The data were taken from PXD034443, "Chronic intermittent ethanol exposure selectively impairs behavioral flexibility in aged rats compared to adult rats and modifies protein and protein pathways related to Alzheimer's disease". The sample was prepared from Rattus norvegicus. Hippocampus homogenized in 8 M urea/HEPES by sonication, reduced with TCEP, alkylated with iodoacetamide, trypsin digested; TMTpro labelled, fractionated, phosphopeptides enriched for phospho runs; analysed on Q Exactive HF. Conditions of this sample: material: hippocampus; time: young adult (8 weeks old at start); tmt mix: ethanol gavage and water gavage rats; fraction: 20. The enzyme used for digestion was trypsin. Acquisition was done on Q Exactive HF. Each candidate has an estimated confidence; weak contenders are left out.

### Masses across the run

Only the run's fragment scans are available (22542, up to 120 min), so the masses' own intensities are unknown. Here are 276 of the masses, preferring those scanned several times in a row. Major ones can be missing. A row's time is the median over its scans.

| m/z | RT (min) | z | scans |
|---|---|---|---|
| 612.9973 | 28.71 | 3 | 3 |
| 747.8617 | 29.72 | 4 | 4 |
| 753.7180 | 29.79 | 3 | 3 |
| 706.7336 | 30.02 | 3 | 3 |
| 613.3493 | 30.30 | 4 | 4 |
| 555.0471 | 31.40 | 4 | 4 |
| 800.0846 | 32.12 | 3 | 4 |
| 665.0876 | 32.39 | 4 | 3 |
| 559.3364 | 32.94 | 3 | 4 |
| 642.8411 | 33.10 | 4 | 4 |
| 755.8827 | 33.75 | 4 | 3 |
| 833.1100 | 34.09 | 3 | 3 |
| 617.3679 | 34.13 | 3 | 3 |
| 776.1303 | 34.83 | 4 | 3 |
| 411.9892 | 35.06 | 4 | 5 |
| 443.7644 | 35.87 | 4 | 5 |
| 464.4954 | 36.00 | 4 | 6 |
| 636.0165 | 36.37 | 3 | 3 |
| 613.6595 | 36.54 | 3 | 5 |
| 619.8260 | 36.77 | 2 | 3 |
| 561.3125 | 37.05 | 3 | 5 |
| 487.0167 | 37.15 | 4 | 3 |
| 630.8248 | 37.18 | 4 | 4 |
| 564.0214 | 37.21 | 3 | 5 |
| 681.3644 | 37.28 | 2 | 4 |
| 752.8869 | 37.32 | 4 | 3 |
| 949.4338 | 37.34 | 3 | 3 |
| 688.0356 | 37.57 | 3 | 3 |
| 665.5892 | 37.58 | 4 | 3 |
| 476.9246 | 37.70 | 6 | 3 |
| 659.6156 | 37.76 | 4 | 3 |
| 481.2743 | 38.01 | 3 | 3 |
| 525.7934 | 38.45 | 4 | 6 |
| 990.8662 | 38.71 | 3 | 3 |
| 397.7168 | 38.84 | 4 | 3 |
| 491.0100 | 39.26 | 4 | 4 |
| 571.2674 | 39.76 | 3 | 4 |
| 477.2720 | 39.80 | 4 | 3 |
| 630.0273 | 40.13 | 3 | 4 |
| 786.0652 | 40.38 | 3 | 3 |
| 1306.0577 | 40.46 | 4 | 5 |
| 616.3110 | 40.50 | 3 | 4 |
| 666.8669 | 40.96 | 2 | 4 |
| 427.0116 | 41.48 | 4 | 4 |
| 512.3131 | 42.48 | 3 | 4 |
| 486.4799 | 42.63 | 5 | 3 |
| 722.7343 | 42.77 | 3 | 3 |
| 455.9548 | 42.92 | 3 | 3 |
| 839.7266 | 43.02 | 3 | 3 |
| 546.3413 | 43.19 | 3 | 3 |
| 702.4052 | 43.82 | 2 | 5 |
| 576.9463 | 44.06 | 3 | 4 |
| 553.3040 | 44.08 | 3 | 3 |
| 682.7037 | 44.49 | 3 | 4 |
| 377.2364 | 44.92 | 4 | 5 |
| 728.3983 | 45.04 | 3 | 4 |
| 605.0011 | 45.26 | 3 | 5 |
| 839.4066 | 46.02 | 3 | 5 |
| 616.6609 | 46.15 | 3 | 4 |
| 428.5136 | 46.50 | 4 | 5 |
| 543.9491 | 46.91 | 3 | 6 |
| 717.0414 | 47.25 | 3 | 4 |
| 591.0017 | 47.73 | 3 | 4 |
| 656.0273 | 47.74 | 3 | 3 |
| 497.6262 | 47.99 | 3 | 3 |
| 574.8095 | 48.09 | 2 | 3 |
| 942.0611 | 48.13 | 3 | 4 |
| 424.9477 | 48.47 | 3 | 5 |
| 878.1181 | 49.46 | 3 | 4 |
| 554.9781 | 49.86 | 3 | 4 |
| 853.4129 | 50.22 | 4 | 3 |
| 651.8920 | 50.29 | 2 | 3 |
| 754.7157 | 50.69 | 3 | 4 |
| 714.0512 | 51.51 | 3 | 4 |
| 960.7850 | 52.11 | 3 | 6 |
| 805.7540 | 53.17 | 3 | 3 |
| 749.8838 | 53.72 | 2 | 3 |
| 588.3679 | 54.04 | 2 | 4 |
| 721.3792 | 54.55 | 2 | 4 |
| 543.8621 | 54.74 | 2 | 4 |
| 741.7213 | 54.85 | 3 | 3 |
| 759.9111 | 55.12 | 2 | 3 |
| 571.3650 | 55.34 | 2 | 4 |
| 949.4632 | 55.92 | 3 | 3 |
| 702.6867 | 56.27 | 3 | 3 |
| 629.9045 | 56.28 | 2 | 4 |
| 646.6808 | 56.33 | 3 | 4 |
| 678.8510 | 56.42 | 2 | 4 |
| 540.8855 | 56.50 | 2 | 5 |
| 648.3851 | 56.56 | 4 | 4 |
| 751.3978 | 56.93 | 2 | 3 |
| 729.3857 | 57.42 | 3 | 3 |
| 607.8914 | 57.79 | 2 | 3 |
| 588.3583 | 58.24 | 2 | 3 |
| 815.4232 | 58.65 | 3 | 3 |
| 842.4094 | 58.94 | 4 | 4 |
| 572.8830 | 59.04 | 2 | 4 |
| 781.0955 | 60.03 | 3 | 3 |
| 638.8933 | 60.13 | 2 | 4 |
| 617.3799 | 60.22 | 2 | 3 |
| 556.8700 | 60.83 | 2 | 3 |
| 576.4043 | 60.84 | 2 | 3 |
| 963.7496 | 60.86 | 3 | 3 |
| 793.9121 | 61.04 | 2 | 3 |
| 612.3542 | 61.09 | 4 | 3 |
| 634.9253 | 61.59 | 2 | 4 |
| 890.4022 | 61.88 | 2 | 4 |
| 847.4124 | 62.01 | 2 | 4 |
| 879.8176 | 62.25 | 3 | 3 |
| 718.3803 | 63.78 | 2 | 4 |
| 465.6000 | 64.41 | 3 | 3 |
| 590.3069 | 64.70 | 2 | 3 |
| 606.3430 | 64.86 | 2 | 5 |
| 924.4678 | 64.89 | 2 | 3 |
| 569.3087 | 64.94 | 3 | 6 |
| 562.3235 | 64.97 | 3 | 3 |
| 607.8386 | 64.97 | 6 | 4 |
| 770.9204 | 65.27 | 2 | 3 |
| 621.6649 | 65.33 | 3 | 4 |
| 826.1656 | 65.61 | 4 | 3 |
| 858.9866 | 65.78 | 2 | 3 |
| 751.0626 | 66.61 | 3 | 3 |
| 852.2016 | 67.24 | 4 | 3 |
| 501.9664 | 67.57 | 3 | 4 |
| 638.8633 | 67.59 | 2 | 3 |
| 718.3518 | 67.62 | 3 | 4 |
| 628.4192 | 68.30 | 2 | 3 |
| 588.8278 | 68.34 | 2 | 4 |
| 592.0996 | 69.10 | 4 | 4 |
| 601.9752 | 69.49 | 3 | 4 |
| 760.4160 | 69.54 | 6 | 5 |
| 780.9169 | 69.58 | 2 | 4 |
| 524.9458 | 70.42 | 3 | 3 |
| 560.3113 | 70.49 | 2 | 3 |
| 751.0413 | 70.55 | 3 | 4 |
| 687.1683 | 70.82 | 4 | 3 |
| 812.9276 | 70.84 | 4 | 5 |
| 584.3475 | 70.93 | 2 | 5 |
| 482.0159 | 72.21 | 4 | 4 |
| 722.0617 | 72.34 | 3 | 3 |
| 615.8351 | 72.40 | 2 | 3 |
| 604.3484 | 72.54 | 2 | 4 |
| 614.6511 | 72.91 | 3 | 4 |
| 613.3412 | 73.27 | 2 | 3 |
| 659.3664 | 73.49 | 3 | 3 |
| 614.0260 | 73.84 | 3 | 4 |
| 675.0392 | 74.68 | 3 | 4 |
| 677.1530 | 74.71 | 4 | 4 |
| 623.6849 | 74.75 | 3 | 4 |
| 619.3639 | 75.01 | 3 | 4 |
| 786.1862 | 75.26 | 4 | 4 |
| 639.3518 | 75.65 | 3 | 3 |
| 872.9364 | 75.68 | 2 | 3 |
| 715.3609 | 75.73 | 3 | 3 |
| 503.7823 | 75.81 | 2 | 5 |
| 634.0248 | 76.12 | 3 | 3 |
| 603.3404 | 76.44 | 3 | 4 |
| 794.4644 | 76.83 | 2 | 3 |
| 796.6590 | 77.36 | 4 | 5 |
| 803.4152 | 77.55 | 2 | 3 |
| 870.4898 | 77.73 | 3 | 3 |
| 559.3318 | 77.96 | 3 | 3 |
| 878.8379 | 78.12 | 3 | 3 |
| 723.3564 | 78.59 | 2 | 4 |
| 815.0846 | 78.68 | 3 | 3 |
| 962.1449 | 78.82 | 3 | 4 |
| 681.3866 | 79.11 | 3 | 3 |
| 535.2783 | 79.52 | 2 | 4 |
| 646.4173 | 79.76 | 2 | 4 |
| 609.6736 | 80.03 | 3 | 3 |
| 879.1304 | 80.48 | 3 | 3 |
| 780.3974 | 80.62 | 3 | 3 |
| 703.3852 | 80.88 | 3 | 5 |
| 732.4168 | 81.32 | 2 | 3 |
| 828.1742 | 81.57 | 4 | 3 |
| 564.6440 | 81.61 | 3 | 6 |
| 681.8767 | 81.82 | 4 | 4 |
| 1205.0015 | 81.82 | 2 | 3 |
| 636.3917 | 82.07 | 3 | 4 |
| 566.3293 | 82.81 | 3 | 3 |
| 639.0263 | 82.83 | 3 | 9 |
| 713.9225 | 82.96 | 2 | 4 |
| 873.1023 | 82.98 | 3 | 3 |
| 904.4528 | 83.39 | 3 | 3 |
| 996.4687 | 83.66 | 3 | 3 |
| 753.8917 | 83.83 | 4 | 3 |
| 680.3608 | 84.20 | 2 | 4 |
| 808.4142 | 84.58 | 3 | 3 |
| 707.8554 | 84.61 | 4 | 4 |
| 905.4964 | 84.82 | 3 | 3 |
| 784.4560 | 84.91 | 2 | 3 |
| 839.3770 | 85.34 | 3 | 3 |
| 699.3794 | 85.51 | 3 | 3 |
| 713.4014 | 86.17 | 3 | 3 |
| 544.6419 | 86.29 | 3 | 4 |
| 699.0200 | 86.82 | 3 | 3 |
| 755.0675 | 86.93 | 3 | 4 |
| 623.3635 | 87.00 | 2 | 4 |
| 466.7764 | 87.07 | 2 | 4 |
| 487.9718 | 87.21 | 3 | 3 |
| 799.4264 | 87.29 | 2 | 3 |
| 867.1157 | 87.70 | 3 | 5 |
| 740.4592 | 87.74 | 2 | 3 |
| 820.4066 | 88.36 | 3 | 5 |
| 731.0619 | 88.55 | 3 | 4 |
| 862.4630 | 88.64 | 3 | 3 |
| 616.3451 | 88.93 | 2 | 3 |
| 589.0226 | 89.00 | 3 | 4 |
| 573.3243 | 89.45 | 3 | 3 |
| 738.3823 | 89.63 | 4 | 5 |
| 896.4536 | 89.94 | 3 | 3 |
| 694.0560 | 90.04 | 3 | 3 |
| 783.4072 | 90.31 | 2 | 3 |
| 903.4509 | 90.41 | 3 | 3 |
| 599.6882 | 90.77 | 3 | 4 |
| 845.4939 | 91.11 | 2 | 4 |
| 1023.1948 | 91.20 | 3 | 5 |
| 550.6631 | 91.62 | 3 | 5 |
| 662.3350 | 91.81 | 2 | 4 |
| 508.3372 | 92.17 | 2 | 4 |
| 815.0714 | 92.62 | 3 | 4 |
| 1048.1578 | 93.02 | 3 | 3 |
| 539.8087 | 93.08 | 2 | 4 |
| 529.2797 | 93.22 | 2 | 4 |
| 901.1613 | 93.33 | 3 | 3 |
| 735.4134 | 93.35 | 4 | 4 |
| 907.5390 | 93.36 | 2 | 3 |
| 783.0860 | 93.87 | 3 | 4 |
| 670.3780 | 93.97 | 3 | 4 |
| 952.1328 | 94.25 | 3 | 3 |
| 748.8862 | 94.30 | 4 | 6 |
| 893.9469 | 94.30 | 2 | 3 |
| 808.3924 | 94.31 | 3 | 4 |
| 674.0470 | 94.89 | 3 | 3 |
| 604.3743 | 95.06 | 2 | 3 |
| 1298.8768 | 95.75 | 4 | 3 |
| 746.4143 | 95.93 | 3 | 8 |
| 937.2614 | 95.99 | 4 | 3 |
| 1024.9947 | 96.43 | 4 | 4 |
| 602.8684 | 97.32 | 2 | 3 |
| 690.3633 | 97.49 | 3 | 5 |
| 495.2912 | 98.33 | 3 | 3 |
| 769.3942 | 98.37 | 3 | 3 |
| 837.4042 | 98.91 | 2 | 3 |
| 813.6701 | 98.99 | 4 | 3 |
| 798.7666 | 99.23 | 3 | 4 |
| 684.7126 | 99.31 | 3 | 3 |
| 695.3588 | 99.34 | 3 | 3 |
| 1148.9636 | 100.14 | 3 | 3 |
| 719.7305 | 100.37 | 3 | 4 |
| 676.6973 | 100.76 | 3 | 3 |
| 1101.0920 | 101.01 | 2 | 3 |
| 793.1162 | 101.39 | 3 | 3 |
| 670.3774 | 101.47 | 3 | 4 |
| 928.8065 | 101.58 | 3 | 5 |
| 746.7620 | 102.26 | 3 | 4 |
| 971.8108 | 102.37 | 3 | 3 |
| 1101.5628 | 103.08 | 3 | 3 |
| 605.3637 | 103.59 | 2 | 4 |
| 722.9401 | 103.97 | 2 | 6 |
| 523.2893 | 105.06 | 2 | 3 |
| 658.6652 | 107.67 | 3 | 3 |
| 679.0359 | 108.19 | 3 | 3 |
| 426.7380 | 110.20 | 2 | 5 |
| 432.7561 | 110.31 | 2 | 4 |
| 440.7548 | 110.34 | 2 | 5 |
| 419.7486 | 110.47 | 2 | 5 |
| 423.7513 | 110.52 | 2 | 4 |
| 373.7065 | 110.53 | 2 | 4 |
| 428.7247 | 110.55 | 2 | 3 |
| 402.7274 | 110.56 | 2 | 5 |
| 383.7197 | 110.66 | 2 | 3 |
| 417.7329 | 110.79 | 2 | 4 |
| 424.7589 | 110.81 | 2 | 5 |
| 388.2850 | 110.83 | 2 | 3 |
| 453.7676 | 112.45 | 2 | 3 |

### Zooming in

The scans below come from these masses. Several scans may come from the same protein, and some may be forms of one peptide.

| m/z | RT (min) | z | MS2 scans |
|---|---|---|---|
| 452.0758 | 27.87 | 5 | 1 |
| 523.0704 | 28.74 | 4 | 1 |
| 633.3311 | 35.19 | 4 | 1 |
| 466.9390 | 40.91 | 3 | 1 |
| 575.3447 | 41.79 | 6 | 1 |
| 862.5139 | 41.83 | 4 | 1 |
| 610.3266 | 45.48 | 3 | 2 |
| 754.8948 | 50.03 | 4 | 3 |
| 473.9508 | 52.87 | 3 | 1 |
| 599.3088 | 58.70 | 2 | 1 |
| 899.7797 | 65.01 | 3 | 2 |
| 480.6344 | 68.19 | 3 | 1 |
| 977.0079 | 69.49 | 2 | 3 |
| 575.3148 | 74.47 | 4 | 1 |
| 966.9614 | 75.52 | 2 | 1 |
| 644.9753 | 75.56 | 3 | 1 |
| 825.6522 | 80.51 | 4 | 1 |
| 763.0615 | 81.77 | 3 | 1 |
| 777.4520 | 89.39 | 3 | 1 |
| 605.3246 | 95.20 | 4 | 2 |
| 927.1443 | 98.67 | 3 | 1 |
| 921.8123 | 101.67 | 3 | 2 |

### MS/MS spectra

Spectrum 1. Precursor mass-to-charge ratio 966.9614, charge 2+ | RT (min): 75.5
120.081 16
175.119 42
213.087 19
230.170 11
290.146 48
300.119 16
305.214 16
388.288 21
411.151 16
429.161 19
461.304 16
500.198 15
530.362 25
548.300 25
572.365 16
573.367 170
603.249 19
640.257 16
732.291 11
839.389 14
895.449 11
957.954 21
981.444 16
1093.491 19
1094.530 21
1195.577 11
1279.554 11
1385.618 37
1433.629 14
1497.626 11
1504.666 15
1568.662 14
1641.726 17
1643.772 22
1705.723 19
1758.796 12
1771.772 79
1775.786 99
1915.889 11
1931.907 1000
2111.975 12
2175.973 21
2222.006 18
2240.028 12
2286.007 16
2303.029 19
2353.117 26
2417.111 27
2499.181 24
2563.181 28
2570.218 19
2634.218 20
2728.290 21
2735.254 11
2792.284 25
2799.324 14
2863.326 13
Marked peaks:
175.12,y1 +R
290.15,y2 +D
839.39,y7
1385.62,y11
548.30,b3 +[+304.2071]-GAD
981.44,b6 +C[+57.0215]C[+57.0215]L
1094.53,b7 +L
1195.58,b8 +T
1643.77,b12
1758.80,b13 +D
957.95,parent-H2O++
120.08,Imm-F
305.21,tag ion
Possible identities:
1) [+304.2071]-GADC[+57.0215]C[+57.0215]LLTFSVDDR (prob. 0.90)
Source protein: small monomeric GTPase (Rab9b, D3ZP15)

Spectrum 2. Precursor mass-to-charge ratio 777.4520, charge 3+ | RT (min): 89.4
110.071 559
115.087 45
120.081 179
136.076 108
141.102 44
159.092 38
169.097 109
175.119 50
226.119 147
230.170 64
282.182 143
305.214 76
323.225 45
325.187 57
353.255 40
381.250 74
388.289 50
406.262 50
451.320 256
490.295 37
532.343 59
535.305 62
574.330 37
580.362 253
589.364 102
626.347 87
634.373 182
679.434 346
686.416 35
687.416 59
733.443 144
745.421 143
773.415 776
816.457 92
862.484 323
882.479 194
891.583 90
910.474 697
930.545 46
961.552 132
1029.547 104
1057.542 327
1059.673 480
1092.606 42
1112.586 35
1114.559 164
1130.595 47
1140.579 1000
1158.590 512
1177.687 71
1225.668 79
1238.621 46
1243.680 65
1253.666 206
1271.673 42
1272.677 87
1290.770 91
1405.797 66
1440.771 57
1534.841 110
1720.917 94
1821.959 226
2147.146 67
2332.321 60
Marked peaks:
451.32,y1 +K[+304.2071]
580.36,y2 +E
679.43,y3 +V
891.58,y5 +LV
1059.67,y7 +PA
406.26,b1 +[+304.2071]-T
626.35,b3 +YG
773.42,b4 +F
910.47,b5 +H
1057.54,b6 +F
1158.59,b7 +T
1271.67,b8 +I
1140.58,b7-H2O
1253.67,b8-H2O
1534.84,b11-H2O
745.42,a4
882.48,a5
1029.55,a6
1130.60,a7
1243.68,a8
141.10,internal-PA-CO
169.10,internal-PA
282.18,internal-IPA
381.25,internal-PALV
110.07,Imm-H
120.08,Imm-F
136.08,Imm-Y
305.21,tag ion
Possible identities:
1) [+304.2071]-TYGFHFTIPALVVEK[+304.2071] (prob. 0.99)
Source protein: Cytoplasmic dynein 1 light intermediate chain 2 (Dync1li2, Q62698)
Apparently also in the isolation window: [+304.2071]-ETVVEVPQVTWEDIGGLEDVK[+304.2071]R (4+, m/z 777.43): y1 175.12, b2 535.31, b3 634.37, b4 733.44, b5 862.48, b6 961.55, y8 1177.69, y9 1290.77, y10 1405.80, y12 1720.92, y13 1821.96

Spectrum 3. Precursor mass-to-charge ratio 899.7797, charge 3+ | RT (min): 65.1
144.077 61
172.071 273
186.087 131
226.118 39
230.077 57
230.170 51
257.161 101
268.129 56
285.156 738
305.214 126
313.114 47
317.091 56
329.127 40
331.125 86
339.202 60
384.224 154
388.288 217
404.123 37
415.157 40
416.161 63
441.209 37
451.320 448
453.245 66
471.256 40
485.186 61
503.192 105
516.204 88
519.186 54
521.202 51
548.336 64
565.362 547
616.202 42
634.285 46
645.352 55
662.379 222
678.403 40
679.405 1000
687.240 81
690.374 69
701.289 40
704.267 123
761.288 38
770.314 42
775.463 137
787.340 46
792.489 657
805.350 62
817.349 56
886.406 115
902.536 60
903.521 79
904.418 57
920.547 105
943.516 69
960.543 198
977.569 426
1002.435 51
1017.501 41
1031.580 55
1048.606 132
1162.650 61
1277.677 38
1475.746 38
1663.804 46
Marked peaks:
451.32,y1 +K[+304.2071]
565.36,y2 +N
679.41,y3 +N
792.49,y4 +L
920.55,y5 +Q
977.57,y6 +G
1048.61,y7 +A
1162.65,y8 +N
1277.68,y9 +D
172.07,b2 +NG
285.16,b3 +L
384.22,b4 +V
471.26,b5 +S
805.35,b8 +SC[+57.0215]S
904.42,b9 +V
1017.50,b10 +I
548.34,y2-NH3
662.38,y3-NH3
775.46,y4-NH3
903.52,y5-NH3
960.54,y6-NH3
1031.58,y7-NH3
1475.75,y11-NH3
1663.80,y13-NH3
268.13,b3-NH3
453.25,b5-H2O
701.29,b7-NH3
787.34,b8-H2O
886.41,b9-H2O
144.08,a2
257.16,a3
186.09,internal-NA
230.08,internal-ND
313.11,internal-TND-H2O
331.13,internal-TND
415.16,internal-NDNA
305.21,tag ion
Possible identities:
1) NGLVSSC[+57.0215]SVIGMTNDNAGQLNNK[+304.2071] (prob. 0.99)
Source protein: Microtubule-associated protein (Map4, A0A8I5ZRQ1)

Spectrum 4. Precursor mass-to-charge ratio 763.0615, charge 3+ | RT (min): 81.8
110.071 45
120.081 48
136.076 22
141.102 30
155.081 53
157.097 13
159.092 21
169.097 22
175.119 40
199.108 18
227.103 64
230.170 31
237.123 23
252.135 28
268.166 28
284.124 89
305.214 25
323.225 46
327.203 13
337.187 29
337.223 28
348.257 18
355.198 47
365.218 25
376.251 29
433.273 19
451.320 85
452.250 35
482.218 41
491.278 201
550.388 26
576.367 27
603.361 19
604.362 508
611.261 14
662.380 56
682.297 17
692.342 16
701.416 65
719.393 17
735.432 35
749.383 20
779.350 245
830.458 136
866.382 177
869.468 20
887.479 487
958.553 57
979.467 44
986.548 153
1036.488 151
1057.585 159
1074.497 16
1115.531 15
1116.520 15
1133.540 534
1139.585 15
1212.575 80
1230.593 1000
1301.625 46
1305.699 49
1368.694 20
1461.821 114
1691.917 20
Marked peaks:
175.12,y1 +R
482.22,y3 +FC[+57.0215]
611.26,y4 +E
682.30,y5 +A
779.35,y6 +P
866.38,y7 +S
979.47,y8 +L
1036.49,y9 +G
1133.54,y10 +P
1230.59,y11 +P
1301.63,y12 +A
376.25,b1 +[+304.2071]-A
491.28,b2 +D
604.36,b3 +L
701.42,b4 +P
830.46,b5 +E
887.48,b6 +G
986.55,b7 +V
1057.59,b8 +A
1115.53,y10-H2O
1116.52,y10-NH3
1212.58,y11-H2O
692.34,y13-NH3++
869.47,b6-H2O
348.26,a1
576.37,a3
958.55,a7
141.10,internal-AP-CO
155.08,internal-PG
157.10,internal-GV
169.10,internal-AP
199.11,internal-PE-CO
227.10,internal-PE
252.14,internal-PPG
268.17,internal-VAP
284.12,internal-PEG
355.20,internal-PGLS
365.22,internal-VAPP
452.25,internal-PPGLS
120.08,Imm-F
305.21,tag ion
Possible identities:
1) [+304.2071]-ADLPEGVAPPGLSPAEFC[+57.0215]R (prob. 0.99)
Source protein: Mitochondrial Rho GTPase 2 (Rhot2, Q7TSA0)

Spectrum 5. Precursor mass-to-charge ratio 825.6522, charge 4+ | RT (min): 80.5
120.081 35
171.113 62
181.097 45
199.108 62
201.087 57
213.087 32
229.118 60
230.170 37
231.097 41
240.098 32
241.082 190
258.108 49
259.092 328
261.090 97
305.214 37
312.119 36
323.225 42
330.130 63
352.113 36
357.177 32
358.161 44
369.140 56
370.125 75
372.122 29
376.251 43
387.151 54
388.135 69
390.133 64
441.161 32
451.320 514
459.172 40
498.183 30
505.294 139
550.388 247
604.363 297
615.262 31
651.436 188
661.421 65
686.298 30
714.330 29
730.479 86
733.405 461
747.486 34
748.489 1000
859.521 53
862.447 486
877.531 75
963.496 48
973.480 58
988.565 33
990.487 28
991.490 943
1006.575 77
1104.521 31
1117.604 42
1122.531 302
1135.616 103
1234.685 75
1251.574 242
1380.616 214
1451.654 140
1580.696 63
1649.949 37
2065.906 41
Marked peaks:
451.32,y1 +K[+304.2071]
550.39,y2 +V
651.44,y3 +T
748.49,y4 +P
877.53,y5 +E
1006.58,y6 +E
1135.62,y7 +E
1234.69,y8 +V
376.25,b1 +[+304.2071]-A
505.29,b2 +E
604.36,b3 +V
733.41,b4 +E
862.45,b5 +E
991.49,b6 +E
1122.53,b7 +M
1251.57,b8 +E
1380.62,b9 +E
1451.65,b10 +A
1580.70,b11 +E
2065.91,b15
730.48,y4-H2O
859.52,y5-H2O
988.57,y6-H2O
1117.60,y7-H2O
973.48,b6-H2O
1104.52,b7-H2O
963.50,a6
171.11,internal-PT-CO
181.10,internal-PT-H2O
199.11,internal-PT
201.09,internal-EA
229.12,internal-EV
231.10,internal-EE-CO
240.10,internal-EQ-H2O
241.08,internal-EE-H2O
258.11,internal-EQ
259.09,internal-EE
261.09,internal-EM
312.12,internal-EEA-H2O
330.13,internal-EEA
357.18,internal-EQV
358.16,internal-EVE
369.14,internal-EEQ-H2O
370.13,internal-EEE-H2O
372.12,internal-EEM-H2O
387.15,internal-EEQ
388.14,internal-EEE
390.13,internal-EEM
459.17,internal-EEAE
305.21,tag ion
Possible identities:
1) [+304.2071]-AEVEEEMEEAEEEQVVEEEPTVK[+304.2071] (prob. 0.99)
Source protein: Nucleolar protein 58 (Nop58, Q9QZ86)

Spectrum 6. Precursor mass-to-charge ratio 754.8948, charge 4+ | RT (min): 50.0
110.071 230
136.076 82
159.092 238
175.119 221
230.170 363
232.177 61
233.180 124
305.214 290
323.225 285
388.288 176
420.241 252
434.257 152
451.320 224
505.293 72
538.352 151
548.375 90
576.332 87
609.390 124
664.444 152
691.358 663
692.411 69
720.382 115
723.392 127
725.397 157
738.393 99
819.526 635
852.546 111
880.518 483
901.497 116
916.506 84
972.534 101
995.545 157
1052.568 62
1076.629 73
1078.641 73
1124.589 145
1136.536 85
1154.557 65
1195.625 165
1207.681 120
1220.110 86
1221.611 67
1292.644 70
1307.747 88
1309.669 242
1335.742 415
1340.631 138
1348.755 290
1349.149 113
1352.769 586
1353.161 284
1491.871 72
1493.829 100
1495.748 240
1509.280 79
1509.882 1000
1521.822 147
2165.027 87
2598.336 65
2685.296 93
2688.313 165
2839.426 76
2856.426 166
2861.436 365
Marked peaks:
175.12,y1 +R
664.44,y3 +GK[+304.2071]
880.52,y5 +SE
995.55,y6 +D
1124.59,y7 +E
1195.63,y8 +A
1309.67,y9 +N
1495.75,y10 +W
2165.03,y15
420.24,b1 +[+304.2071]-D
852.55,b2 +K[+304.2071]
1078.64,b4 +PE
1207.68,b5 +E
1335.74,b6 +Q
1521.82,b7 +W
1292.64,y9-NH3
1307.75,a6
1493.83,a7
159.09,Imm-W
305.21,tag ion
Possible identities:
1) [+304.2071]-DK[+304.2071]PEEQWWNAEDSEGK[+304.2071]R (prob. 0.99)
Source protein: Adapter molecule crk (Crk, Q63768)
Apparently also in the isolation window: [+304.2071]-EAADPLASK[+304.2071] (2+, m/z 755.44): y1 451.32, b2 505.29, y2 538.35, b3 576.33, y3 609.39, b4 691.36, y5 819.53, b6 901.50, b7 972.53, y8 1076.63

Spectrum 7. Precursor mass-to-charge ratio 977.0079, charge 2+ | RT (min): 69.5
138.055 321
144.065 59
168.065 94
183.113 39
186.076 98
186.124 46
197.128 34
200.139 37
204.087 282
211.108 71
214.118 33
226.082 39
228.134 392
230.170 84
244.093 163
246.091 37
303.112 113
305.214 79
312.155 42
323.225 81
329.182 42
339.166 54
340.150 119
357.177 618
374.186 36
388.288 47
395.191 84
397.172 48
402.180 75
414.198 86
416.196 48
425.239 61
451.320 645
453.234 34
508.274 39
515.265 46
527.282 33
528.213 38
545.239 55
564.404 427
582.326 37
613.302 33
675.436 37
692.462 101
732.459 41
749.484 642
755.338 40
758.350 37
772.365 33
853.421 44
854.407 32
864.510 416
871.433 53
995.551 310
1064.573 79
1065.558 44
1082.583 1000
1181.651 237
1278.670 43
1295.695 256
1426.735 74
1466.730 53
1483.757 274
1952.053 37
Marked peaks:
451.32,y1 +K[+304.2071]
564.40,y2 +L
692.46,y3 +Q
749.48,y4 +G
864.51,y5 +D
995.55,y6 +M
1082.58,y7 +S
1181.65,y8 +V
1295.70,y9 +N
1426.74,y10 +M
1483.76,y11 +G
228.13,b2 +LN
357.18,b3 +E
527.28,b5 +IG
772.37,b7 +MN
871.43,b8 +V
675.44,y3-NH3
732.46,y4-NH3
1064.57,y7-H2O
1065.56,y7-NH3
582.33,y8-H2O++
1278.67,y9-NH3
1466.73,y11-NH3
211.11,b2-NH3
339.17,b3-H2O
340.15,b3-NH3
453.23,b4-NH3
755.34,b7-NH3
853.42,b8-H2O
854.41,b8-NH3
200.14,a2
329.18,a3
186.12,internal-NV-CO
214.12,internal-NV
226.08,internal-NE-H2O
244.09,internal-NE
246.09,internal-MN
303.11,internal-GMN
402.18,internal-GMNV
414.20,internal-NEIG
416.20,internal-IGMN
305.21,tag ion
Possible identities:
1) LNEIGMNVSMDGQLK[+304.2071] (prob. 0.99)
Source protein: Microtubule-associated protein (Map4, A0A8I5ZRQ1)

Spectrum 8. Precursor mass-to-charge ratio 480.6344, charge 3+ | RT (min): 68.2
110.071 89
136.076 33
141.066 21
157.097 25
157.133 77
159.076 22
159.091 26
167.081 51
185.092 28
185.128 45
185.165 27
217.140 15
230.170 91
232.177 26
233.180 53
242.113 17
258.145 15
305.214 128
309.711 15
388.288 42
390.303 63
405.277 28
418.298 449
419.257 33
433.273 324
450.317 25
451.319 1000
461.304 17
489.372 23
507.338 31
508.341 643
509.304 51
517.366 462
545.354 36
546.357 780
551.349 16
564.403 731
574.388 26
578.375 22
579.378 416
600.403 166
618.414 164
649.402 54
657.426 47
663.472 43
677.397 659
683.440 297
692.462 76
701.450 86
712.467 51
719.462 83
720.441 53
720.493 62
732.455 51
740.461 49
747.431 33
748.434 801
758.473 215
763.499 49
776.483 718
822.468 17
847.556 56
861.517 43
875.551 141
Marked peaks:
451.32,y1 +K[+304.2071]
508.34,y2 +G
579.38,y3 +A
692.46,y4 +L
763.50,y5 +A
433.27,b1 +[+304.2071]-Q
546.36,b2 +L
677.40,b3 +M
748.43,b4 +A
861.52,b5 +L
405.28,a1
649.40,a3
720.44,a4
157.13,internal-AL-CO
185.13,internal-AL
305.21,tag ion
Possible identities:
1) [+304.2071]-QLMALAGK[+304.2071] (prob. 0.99)
Source protein: Microtubule-associated protein (Map4, A0A8I5ZRQ1)

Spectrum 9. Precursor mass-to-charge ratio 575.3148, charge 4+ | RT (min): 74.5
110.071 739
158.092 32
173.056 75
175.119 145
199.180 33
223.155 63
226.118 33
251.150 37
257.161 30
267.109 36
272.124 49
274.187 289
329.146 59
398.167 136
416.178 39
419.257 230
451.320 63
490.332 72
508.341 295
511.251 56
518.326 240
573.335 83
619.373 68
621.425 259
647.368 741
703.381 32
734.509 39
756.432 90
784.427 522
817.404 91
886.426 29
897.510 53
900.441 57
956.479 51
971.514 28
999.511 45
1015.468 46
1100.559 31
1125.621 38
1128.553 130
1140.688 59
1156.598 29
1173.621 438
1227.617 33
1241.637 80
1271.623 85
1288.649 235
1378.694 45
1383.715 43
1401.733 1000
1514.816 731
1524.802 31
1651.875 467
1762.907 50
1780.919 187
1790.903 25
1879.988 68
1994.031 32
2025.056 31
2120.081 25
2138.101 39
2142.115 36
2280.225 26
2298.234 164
Marked peaks:
175.12,y1 +R
274.19,y2 +V
573.34,y5 +GIE
817.40,y7 +DE
1173.62,y10 +SLR
1288.65,y11 +D
1401.73,y12 +I
1514.82,y13 +I
1651.88,y14 +H
1780.92,y15 +E
1879.99,y16 +V
419.26,b1 +[+304.2071]-N
518.33,b2 +V
647.37,b3 +E
784.43,b4 +H
897.51,b5 +I
1125.62,b7 +ID
2025.06,b15
158.09,y1-NH3
257.16,y2-NH3
956.48,y8-NH3
1156.60,y10-NH3
1271.62,y11-NH3
1383.72,y12-H2O
1762.91,y15-H2O
490.33,a2
619.37,a3
756.43,a4
2298.23,parent
223.16,internal-HI-CO
251.15,internal-HI
267.11,internal-EH
110.07,Imm-H
Possible identities:
1) [+304.2071]-NVEHIIDSLRDEGIEVR (prob. 0.99)
Source protein: NAD kinase 2, mitochondrial (Nadk2, Q1HCL7)

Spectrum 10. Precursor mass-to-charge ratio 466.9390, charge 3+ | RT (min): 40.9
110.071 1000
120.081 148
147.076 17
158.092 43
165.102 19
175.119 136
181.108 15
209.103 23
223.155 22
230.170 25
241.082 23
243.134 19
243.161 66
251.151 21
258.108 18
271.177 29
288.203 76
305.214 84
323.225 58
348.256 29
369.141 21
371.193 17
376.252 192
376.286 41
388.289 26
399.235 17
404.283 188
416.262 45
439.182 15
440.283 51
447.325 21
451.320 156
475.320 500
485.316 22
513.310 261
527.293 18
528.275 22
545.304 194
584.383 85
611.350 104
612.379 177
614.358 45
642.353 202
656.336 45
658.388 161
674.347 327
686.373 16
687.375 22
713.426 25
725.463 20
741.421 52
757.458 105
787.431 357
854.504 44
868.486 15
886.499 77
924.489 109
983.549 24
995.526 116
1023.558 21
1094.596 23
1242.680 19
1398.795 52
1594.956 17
Marked peaks:
175.12,y1 +R
288.20,y2 +L
416.26,y3 +Q
545.30,y4 +E
674.35,y5 +E
787.43,y6 +L
924.49,y7 +H
995.53,y8 +A
404.28,b1 +[+304.2071]-V
475.32,b2 +A
612.38,b3 +H
725.46,b4 +L
854.50,b5 +E
983.55,b6 +E
158.09,y1-NH3
271.18,y2-NH3
399.24,y3-NH3
527.29,y4-H2O
528.28,y4-NH3
656.34,y5-H2O
376.29,a1
447.33,a2
584.38,a3
1398.80,parent
181.11,internal-AH-CO
209.10,internal-AH
223.16,internal-HL-CO
243.13,internal-LE
251.15,internal-HL
258.11,internal-EQ
371.19,internal-EQL
110.07,Imm-H
305.21,tag ion
Possible identities:
1) [+304.2071]-VAHLEEQLR (prob. 0.99)
Source protein: Kinesin family member 16B (Kif16b, A0ABK0L5F9)

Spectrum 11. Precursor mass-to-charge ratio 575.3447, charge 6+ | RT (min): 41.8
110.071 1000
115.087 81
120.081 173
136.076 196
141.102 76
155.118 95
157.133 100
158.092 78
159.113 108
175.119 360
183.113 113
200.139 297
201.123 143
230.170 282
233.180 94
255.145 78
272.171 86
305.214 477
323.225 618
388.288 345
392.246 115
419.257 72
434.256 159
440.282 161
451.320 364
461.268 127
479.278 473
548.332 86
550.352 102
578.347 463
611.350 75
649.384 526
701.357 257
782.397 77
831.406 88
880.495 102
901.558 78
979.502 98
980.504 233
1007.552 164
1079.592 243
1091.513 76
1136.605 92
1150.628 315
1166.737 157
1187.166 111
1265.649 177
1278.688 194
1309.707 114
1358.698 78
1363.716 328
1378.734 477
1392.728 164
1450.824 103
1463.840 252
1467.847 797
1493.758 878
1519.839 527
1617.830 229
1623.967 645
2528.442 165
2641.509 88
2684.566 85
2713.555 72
Marked peaks:
175.12,y1 +R
272.17,y2 +P
701.36,y7
1519.84,y12
392.25,b1 +[+304.2071]-S
479.28,b2 +S
578.35,b3 +V
649.38,b4 +A
158.09,y1-NH3
255.15,y2-NH3
461.27,b2-H2O
550.35,a3
305.21,tag ion
Possible identities:
1) [+304.2071]-SSVALSVDK[+304.2071]K[+304.2071]PTSTK[+304.2071]PSSSAPR (prob. 0.90)
Source protein: Microtubule-associated protein (Map4, A0A8I5ZRQ1)

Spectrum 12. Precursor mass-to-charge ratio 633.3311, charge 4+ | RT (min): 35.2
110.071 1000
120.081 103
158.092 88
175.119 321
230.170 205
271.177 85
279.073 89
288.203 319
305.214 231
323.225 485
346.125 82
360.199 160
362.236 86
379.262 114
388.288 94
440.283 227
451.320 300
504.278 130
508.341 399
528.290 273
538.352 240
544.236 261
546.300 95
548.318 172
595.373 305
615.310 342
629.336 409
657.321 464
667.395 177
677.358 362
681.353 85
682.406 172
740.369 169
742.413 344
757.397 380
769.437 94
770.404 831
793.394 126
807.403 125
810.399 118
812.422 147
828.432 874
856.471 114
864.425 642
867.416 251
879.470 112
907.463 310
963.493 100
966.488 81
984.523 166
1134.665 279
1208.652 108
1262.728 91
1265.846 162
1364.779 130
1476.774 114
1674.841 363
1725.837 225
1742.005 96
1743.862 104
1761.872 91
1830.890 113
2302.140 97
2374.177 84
Marked peaks:
451.32,y1 +K[+304.2071]
508.34,y2 +G
595.37,y3 +S
682.41,y4 +S
769.44,y5 +S
856.47,y6 +S
1674.84,b11
1761.87,b12 +S
1743.86,b12-H2O
1830.89,b13-H2O
110.07,Imm-H
120.08,Imm-F
305.21,tag ion
Possible identities:
1) [+304.2071]-EREELIHFSNDSSSSGK[+304.2071] (prob. 0.90)
Source protein: Microtubule-associated protein (Map4, A0A8I5ZRQ1)

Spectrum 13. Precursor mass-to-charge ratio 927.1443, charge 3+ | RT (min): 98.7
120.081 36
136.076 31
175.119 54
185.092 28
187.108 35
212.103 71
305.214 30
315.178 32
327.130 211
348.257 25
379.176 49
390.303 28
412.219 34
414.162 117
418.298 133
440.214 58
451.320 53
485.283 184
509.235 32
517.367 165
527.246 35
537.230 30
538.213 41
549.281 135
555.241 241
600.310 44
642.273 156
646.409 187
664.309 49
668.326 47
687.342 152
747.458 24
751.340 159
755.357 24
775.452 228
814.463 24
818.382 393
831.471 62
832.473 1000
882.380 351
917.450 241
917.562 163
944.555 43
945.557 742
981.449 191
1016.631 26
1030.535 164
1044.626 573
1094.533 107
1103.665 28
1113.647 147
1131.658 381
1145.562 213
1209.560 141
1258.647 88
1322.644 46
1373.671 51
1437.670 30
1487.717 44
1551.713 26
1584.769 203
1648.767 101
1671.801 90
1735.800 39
Marked peaks:
175.12,y1 +R
379.18,y3 +GM[+15.9949]
549.28,y5 +GL
664.31,y6 +D
751.34,y7 +S
882.38,y8 +M
981.45,y9 +V
1094.53,y10 +L
1209.56,y11 +D
1322.64,y12 +L
1437.67,y13 +D
1551.71,y14 +N
1648.77,y15 +P
1735.80,y16 +S
418.30,b1 +[+304.2071]-L
517.37,b2 +V
646.41,b3 +E
775.45,b4 +E
832.47,b5 +G
945.56,b6 +I
1044.63,b7 +V
1131.66,b8 +S
315.18,y3-CH4SO
485.28,y5-CH4SO
600.31,y6-CH4SO
687.34,y7-CH4SO
818.38,y8-CH4SO
917.45,y9-CH4SO
1030.54,y10-CH4SO
1145.56,y11-CH4SO
1258.65,y12-CH4SO
1373.67,y13-CH4SO
1487.72,y14-CH4SO
1584.77,y15-CH4SO
1671.80,y16-CH4SO
814.46,b5-H2O
1113.65,b8-H2O
390.30,a1
747.46,a4
917.56,a6
1016.63,a7
1103.67,a8
185.09,internal-SP
187.11,internal-VS
212.10,internal-PN
327.13,internal-PND
414.16,internal-SPND
440.21,internal-PNDL
555.24,internal-PNDLD
668.33,internal-PNDLDL
305.21,tag ion
Possible identities:
1) [+304.2071]-LVEEGIVSPNDLDLVMSDGLGM[+15.9949]R (prob. 0.99)
Source protein: Lambda-crystallin homolog (Cryl1, Q811X6)

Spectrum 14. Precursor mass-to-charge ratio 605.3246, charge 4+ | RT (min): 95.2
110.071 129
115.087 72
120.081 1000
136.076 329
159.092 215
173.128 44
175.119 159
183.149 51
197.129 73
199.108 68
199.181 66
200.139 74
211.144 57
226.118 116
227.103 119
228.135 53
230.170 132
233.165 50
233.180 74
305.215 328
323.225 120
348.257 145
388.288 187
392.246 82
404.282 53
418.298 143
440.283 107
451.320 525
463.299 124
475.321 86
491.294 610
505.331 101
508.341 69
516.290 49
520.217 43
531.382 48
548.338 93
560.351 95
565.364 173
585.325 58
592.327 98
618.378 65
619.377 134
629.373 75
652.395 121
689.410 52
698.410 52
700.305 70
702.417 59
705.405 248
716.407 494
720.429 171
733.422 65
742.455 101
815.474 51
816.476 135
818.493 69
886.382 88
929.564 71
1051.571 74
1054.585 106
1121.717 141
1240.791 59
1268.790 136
Marked peaks:
451.32,y1 +K[+304.2071]
565.36,y2 +N
652.40,y3 +S
491.29,b1 +[+304.2071]-W
716.41,b3 +PQ
815.47,b4 +V
548.34,y2-NH3
463.30,a1
560.35,a2
120.08,Imm-F
159.09,Imm-W
305.22,tag ion
Possible identities:
1) [+304.2071]-WPQVLFFPEGTC[+57.0215]SNK[+304.2071] (prob. 0.90)
Source protein: 1-acylglycerol-3-phosphate O-acyltransferase 7 (Lysophosphatidic acid acyltransferase, eta) (Predicted) (Lpcat4, A6HP43)

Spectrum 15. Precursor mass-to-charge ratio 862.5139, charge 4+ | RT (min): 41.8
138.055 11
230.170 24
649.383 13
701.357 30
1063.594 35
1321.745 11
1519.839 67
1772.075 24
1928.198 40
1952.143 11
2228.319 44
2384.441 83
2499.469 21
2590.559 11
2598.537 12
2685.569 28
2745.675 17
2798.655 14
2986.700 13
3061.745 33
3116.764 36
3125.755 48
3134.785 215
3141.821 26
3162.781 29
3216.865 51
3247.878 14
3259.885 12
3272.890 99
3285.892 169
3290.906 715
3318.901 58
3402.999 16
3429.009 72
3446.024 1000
The same neutral mass as scan 11, in a different charge state and at about the same time. The peaks in common include scan 11's b4, y7 and y12.
Marked peaks:
701.36,y7
1321.75,y10 +STK[+304.2071]
1519.84,y12 +PT
1952.14,y13 +K[+304.2071]
2384.44,y14 +K[+304.2071]
2499.47,y15 +D
2598.54,y16 +V
2685.57,y17 +S
2798.66,y18 +L
649.38,b4
1063.59,b8
1928.20,b10 +K[+304.2071]K[+304.2071]
Possible identities:
1) [+304.2071]-SSVALSVDK[+304.2071]K[+304.2071]PTSTK[+304.2071]PSSSAPR (prob. 0.90)
Source protein: Microtubule-associated protein (Map4, A0A8I5ZRQ1)

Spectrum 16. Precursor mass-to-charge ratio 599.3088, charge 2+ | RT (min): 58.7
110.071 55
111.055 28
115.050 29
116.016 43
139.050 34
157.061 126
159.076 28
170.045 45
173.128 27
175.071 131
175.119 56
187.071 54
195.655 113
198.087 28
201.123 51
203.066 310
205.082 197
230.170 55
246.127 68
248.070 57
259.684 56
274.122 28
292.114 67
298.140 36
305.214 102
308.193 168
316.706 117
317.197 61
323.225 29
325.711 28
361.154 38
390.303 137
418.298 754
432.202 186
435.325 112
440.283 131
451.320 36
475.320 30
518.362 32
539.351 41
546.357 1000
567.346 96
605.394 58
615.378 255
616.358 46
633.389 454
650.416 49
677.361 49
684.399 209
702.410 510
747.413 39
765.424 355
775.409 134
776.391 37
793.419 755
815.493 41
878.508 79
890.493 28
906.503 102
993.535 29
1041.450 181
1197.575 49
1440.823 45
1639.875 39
Marked peaks:
205.08,y2 +DA
292.11,y3 +S
418.30,b1 +[+304.2071]-I
546.36,b2 +Q
633.39,b3 +S
793.42,b4 +C[+57.0215]
906.50,b5 +L
993.54,b6 +S
187.07,y2-H2O
615.38,b3-H2O
616.36,b3-NH3
775.41,b4-H2O
776.39,b4-NH3
390.30,a1
518.36,a2
605.39,a3
765.42,a4
878.51,a5
173.13,internal-LS-CO
175.07,internal-SD-CO
201.12,internal-LS
203.07,internal-SD
246.13,internal-C[+57.0215]L-CO
248.07,internal-SC[+57.0215]
274.12,internal-C[+57.0215]L
361.15,internal-SC[+57.0215]L
305.21,tag ion
Possible identities:
1) [+304.2071]-IQSC[+57.0215]LSDA (prob. 0.70)
2) [+304.2071]-IQSC[+57.0215]ISDA (prob. 0.30)
The sequence fits with Ile and with Leu.
Source protein: SET binding factor 1 (Sbf1, M0RAP5)

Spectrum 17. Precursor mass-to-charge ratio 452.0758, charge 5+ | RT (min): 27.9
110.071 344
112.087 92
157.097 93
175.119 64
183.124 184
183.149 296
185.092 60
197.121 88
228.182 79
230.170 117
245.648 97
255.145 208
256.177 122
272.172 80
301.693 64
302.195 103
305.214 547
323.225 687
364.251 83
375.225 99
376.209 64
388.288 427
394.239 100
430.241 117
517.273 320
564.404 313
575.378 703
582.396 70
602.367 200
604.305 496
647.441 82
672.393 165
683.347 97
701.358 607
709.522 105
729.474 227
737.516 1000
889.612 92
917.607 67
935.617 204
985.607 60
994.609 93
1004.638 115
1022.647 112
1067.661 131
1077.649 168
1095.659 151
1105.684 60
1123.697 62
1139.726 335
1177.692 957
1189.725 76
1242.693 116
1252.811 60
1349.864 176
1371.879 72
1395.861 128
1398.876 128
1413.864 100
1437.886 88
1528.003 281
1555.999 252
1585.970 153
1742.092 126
Against scan 11, this peptide measures about 1190.68 Da lighter. Recurring here: that scan's y1, y2 and y7.
Marked peaks:
175.12,y1 +R
272.17,y2 +P
430.24,y4 +SA
517.27,y5 +S
604.31,y6 +S
701.36,y7 +P
737.52,b1 +[+304.2071]-K[+304.2071]
935.62,b3 +PT
1022.65,b4 +S
1123.70,b5 +T
1556.00,b6 +K[+304.2071]
255.15,y2-NH3
683.35,y7-H2O
917.61,b3-H2O
1004.64,b4-H2O
1105.68,b5-H2O
709.52,a1
1528.00,a6
112.09,Imm-R-NH3
305.21,tag ion
Possible identities:
1) [+304.2071]-K[+304.2071]PTSTK[+304.2071]PSSSAPR (prob. 0.99)
Source protein: Microtubule-associated protein (Map4, A0A8I5ZRQ1)

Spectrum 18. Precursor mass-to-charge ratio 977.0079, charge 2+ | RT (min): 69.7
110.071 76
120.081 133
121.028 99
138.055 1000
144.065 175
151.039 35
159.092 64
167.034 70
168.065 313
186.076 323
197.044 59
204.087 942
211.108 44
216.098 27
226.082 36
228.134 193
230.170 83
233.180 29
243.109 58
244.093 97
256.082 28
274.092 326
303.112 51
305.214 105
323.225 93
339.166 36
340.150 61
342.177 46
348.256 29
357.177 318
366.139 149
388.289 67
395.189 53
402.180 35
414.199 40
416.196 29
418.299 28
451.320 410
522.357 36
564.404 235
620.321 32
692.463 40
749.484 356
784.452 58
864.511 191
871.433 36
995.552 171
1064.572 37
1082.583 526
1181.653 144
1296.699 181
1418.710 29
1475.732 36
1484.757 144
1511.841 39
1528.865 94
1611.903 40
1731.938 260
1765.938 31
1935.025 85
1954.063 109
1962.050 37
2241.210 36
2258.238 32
The same precursor as scan 7 and at about the same time. Recurring here: scan 7's y1, y2, y3, y4, y5, y6, y7 and y8.
Marked peaks:
451.32,y1 +K[+304.2071]
564.40,y2 +L
692.46,y3 +Q
749.48,y4 +G
864.51,y5 +D
995.55,y6 +M
1082.58,y7 +S
1181.65,y8 +V
228.13,b2 +LN
357.18,b3 +E
871.43,b8
1064.57,y7-H2O
211.11,b2-NH3
339.17,b3-H2O
340.15,b3-NH3
303.11,internal-GMN
402.18,internal-GMNV
414.20,internal-NEIG
416.20,internal-IGMN
305.21,tag ion
Possible identities:
1) LNEIGMNVSMDGQLK[+304.2071] (prob. 0.99)
Source protein: Microtubule-associated protein (Map4, A0A8I5ZRQ1)

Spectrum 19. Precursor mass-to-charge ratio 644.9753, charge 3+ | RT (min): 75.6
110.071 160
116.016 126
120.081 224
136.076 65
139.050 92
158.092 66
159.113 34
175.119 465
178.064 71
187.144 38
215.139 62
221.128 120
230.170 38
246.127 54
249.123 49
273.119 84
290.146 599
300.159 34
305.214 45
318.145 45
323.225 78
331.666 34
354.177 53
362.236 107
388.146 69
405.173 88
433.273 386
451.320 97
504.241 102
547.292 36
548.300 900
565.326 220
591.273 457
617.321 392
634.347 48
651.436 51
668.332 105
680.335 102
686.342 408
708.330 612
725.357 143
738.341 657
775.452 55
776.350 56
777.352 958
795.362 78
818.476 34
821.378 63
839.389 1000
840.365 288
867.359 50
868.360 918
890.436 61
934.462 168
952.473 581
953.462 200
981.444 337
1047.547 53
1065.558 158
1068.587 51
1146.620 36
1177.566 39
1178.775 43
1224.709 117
The same neutral mass as scan 1, at another charge and at about the same time. The peaks in common include that scan's b3, b6, y1, y2 and y7.
Marked peaks:
175.12,y1 +R
290.15,y2 +D
405.17,y3 +D
504.24,y4 +V
591.27,y5 +S
738.34,y6 +F
839.39,y7 +T
952.47,y8 +L
1065.56,y9 +L
362.24,b1 +[+304.2071]-G
433.27,b2 +A
548.30,b3 +D
708.33,b4 +C[+57.0215]
868.36,b5 +C[+57.0215]
981.44,b6 +L
158.09,y1-NH3
273.12,y2-NH3
388.15,y3-NH3
821.38,y7-H2O
934.46,y8-H2O
1047.55,y9-H2O
1177.57,b8-H2O
680.34,a4
840.37,a5
187.14,internal-LT-CO
215.14,internal-LT
221.13,internal-TF-CO
249.12,internal-TF
120.08,Imm-F
305.21,tag ion
Possible identities:
1) [+304.2071]-GADC[+57.0215]C[+57.0215]LLTFSVDDR (prob. 0.99)
Source protein: small monomeric GTPase (Rab9b, D3ZP15)

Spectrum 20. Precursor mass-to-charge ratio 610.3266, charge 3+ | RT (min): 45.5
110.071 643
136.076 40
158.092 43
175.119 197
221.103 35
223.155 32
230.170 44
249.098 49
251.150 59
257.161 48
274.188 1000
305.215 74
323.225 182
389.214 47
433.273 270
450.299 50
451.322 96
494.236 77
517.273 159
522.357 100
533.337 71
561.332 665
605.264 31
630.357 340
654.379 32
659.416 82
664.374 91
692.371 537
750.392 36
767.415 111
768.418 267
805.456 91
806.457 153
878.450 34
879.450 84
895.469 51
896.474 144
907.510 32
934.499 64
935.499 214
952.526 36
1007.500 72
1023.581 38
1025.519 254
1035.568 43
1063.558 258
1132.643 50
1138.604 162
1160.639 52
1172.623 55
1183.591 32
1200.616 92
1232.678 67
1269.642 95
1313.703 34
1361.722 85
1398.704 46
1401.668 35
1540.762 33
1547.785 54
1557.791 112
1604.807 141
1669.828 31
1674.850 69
Marked peaks:
175.12,y1 +R
274.19,y2 +V
389.21,y3 +D
517.27,y4 +Q
630.36,y5 +L
767.42,y6 +H
895.47,y7 +Q
433.27,b1 +[+304.2071]-Q
561.33,b2 +Q
692.37,b3 +M
805.46,b4 +L
934.50,b5 +E
158.09,y1-NH3
257.16,y2-NH3
750.39,y6-NH3
878.45,y7-NH3
1007.50,y8-NH3
533.34,a2
664.37,a3
223.16,internal-HL-CO
251.15,internal-HL
494.24,internal-HLQD
110.07,Imm-H
305.22,tag ion
Possible identities:
1) [+304.2071]-QQMLEQHLQDVR (prob. 0.99)
Source protein: Signal transducer and activator of transcription 3 (Stat3, P52631)

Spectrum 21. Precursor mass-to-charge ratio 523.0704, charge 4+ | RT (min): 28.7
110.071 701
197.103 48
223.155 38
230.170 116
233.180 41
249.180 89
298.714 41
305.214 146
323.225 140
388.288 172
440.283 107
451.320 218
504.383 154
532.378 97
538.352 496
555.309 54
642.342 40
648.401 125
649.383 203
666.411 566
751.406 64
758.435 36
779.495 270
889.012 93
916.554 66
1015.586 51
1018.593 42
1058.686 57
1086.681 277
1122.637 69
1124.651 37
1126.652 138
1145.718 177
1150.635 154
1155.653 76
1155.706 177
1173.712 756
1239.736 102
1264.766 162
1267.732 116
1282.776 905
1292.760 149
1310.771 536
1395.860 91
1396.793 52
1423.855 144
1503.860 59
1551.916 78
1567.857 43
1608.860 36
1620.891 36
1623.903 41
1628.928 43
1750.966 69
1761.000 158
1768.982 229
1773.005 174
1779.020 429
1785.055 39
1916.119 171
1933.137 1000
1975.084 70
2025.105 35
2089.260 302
Marked peaks:
451.32,y1 +K[+304.2071]
538.35,y2 +S
666.41,y3 +Q
779.50,y4 +I
916.55,y5 +H
1086.68,b4
1173.71,b5 +S
1310.77,b6 +H
1423.86,b7 +I
1551.92,b8 +Q
648.40,y3-H2O
649.38,y3-NH3
1155.71,b5-H2O
1292.76,b6-H2O
1058.69,a4
1145.72,a5
1282.78,a6
1395.86,a7
2089.26,parent
110.07,Imm-H
305.21,tag ion
Possible identities:
1) [+304.2071]-K[+304.2071]VSYSHIQSK[+304.2071] (prob. 0.99)
Source protein: Microtubule-associated protein (Map4, A0A8I5ZRQ1)

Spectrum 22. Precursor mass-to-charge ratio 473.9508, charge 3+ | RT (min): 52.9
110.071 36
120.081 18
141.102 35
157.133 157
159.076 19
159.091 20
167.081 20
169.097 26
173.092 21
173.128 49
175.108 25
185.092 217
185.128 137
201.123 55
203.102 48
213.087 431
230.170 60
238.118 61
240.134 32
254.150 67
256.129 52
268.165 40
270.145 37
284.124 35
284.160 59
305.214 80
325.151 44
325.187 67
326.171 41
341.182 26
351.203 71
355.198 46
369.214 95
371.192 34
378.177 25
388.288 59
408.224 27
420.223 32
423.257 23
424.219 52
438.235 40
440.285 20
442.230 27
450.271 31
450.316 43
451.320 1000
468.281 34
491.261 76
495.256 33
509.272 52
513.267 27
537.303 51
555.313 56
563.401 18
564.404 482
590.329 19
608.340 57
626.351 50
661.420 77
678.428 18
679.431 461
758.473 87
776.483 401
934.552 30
Marked peaks:
451.32,y1 +K[+304.2071]
564.40,y2 +L
679.43,y3 +D
776.48,y4 +P
934.55,y6 +SA
185.13,b2 +LA
661.42,y3-H2O
758.47,y4-H2O
268.17,b3-H2O
369.21,b4-H2O
555.31,b6-H2O
626.35,b7-H2O
157.13,a2
141.10,internal-AP-CO
159.08,internal-SA
169.10,internal-AP
173.09,internal-AT
173.13,internal-TV-CO
175.11,internal-TT-CO
185.09,internal-PD-CO
201.12,internal-TV
203.10,internal-TT
213.09,internal-PD
238.12,internal-SAP-H2O
256.13,internal-SAP
284.12,internal-APD
326.17,internal-PDL
355.20,internal-VSAP
305.21,tag ion
Possible identities:
1) LATTVSAPDLK[+304.2071] (prob. 0.99)
Source protein: Microtubule-associated protein (Map4, A0A8I5ZRQ1)

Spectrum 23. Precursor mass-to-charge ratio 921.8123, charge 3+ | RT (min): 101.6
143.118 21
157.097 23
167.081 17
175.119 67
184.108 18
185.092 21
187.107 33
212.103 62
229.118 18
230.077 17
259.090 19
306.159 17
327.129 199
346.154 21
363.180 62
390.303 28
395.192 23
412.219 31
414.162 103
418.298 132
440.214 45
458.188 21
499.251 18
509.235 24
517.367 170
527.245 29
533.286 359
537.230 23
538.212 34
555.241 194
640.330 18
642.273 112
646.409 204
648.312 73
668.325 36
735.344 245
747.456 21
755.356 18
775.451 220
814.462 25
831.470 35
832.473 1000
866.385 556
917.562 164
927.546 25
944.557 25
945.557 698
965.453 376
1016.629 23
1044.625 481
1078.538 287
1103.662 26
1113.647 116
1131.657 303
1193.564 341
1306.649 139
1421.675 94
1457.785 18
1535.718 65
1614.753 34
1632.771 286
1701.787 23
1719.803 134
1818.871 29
Relative to scan 13, the neutral mass is about 16.00 Da lighter. Recurring here: scan 13's b2, b3, b4, b5, b6, b7, b8 and y1. Shifted by that mass: scan 13's y3 to 363.18, y5 to 533.29, y6 to 648.31, y7 to 735.34, y8 to 866.39.
Marked peaks:
175.12,y1 +R
306.16,y2 +M
363.18,y3 +G
533.29,y5 +GL
648.31,y6 +D
735.34,y7 +S
866.39,y8 +M
965.45,y9 +V
1078.54,y10 +L
1193.56,y11 +D
1306.65,y12 +L
1421.68,y13 +D
1535.72,y14 +N
1632.77,y15 +P
1719.80,y16 +S
1818.87,y17 +V
418.30,b1 +[+304.2071]-L
517.37,b2 +V
646.41,b3 +E
775.45,b4 +E
832.47,b5 +G
945.56,b6 +I
1044.63,b7 +V
1131.66,b8 +S
1457.79,b11 +PND
346.15,y3-NH3
1614.75,y15-H2O
1701.79,y16-H2O
814.46,b5-H2O
927.55,b6-H2O
1113.65,b8-H2O
390.30,a1
747.46,a4
917.56,a6
1016.63,a7
1103.66,a8
157.10,internal-SP-CO
167.08,internal-SP-H2O
184.11,internal-PN-CO
185.09,internal-SP
187.11,internal-VS
212.10,internal-PN
229.12,internal-VE
230.08,internal-ND
259.09,internal-EE
327.13,internal-PND
414.16,internal-SPND
440.21,internal-PNDL
458.19,internal-NDLD
555.24,internal-PNDLD
668.33,internal-PNDLDL
Possible identities:
1) [+304.2071]-LVEEGIVSPNDLDLVMSDGLGMR (prob. 0.99)
Source protein: Lambda-crystallin homolog (Cryl1, Q811X6)

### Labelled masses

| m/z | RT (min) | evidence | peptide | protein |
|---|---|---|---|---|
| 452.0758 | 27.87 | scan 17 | [+304.2071]-K[+304.2071]PTSTK[+304.2071]PSSSAPR | Map4 |
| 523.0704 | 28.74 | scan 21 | [+304.2071]-K[+304.2071]VSYSHIQSK[+304.2071] | Map4 |
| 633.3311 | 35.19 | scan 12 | [+304.2071]-EREELIHFSNDSSSSGK[+304.2071] | Map4 |
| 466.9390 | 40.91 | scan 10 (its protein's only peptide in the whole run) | [+304.2071]-VAHLEEQLR | Kif16b (rests on one peptide) |
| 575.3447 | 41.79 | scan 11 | [+304.2071]-SSVALSVDK[+304.2071]K[+304.2071]PTSTK[+304.2071]PSSSAPR | Map4 |
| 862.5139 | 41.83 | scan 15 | [+304.2071]-SSVALSVDK[+304.2071]K[+304.2071]PTSTK[+304.2071]PSSSAPR | Map4 |
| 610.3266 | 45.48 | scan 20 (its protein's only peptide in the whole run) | [+304.2071]-QQMLEQHLQDVR | Stat3 (rests on one peptide) |
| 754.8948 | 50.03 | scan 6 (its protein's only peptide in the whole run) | [+304.2071]-DK[+304.2071]PEEQWWNAEDSEGK[+304.2071]R | Crk (rests on one peptide) |
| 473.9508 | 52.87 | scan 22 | LATTVSAPDLK[+304.2071] | Map4 |
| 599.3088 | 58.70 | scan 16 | [+304.2071]-IQSC[+57.0215]LSDA (I or L uncertain) | Sbf1 |
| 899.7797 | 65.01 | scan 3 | NGLVSSC[+57.0215]SVIGMTNDNAGQLNNK[+304.2071] | Map4 |
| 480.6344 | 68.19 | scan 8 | [+304.2071]-QLMALAGK[+304.2071] | Map4 |
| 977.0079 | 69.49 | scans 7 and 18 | LNEIGMNVSMDGQLK[+304.2071] | Map4 |
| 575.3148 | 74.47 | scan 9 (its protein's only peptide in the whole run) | [+304.2071]-NVEHIIDSLRDEGIEVR | Nadk2 (rests on one peptide) |
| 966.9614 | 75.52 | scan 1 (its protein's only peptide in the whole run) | [+304.2071]-GADC[+57.0215]C[+57.0215]LLTFSVDDR | Rab9b (rests on one peptide) |
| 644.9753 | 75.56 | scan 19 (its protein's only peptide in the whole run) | [+304.2071]-GADC[+57.0215]C[+57.0215]LLTFSVDDR | Rab9b (rests on one peptide) |
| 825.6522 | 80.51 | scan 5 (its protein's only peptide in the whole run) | [+304.2071]-AEVEEEMEEAEEEQVVEEEPTVK[+304.2071] | Nop58 (rests on one peptide) |
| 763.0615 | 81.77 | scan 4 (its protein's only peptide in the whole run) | [+304.2071]-ADLPEGVAPPGLSPAEFC[+57.0215]R | Rhot2 (rests on one peptide) |
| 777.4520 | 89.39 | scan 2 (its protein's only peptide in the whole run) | [+304.2071]-TYGFHFTIPALVVEK[+304.2071] | Dync1li2 (rests on one peptide) |
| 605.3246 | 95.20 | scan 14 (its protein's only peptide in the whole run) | [+304.2071]-WPQVLFFPEGTC[+57.0215]SNK[+304.2071] | Lpcat4 (rests on one peptide) |
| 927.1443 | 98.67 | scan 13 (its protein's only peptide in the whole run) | [+304.2071]-LVEEGIVSPNDLDLVMSDGLGM[+15.9949]R | Cryl1 (rests on one peptide) |
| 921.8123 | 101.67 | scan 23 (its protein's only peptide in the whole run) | [+304.2071]-LVEEGIVSPNDLDLVMSDGLGMR | Cryl1 (rests on one peptide) |

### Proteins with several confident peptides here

- Scans 3, 7, 8, 11, 12, 15, 17, 18, 21 and 22: 8 peptides of Microtubule-associated protein (Map4, A0A8I5ZRQ1). These scans cover residues 52-66, 208-230, 397-413, 461-468, 650-671, 675-685 and 750-759 of its 904 residues.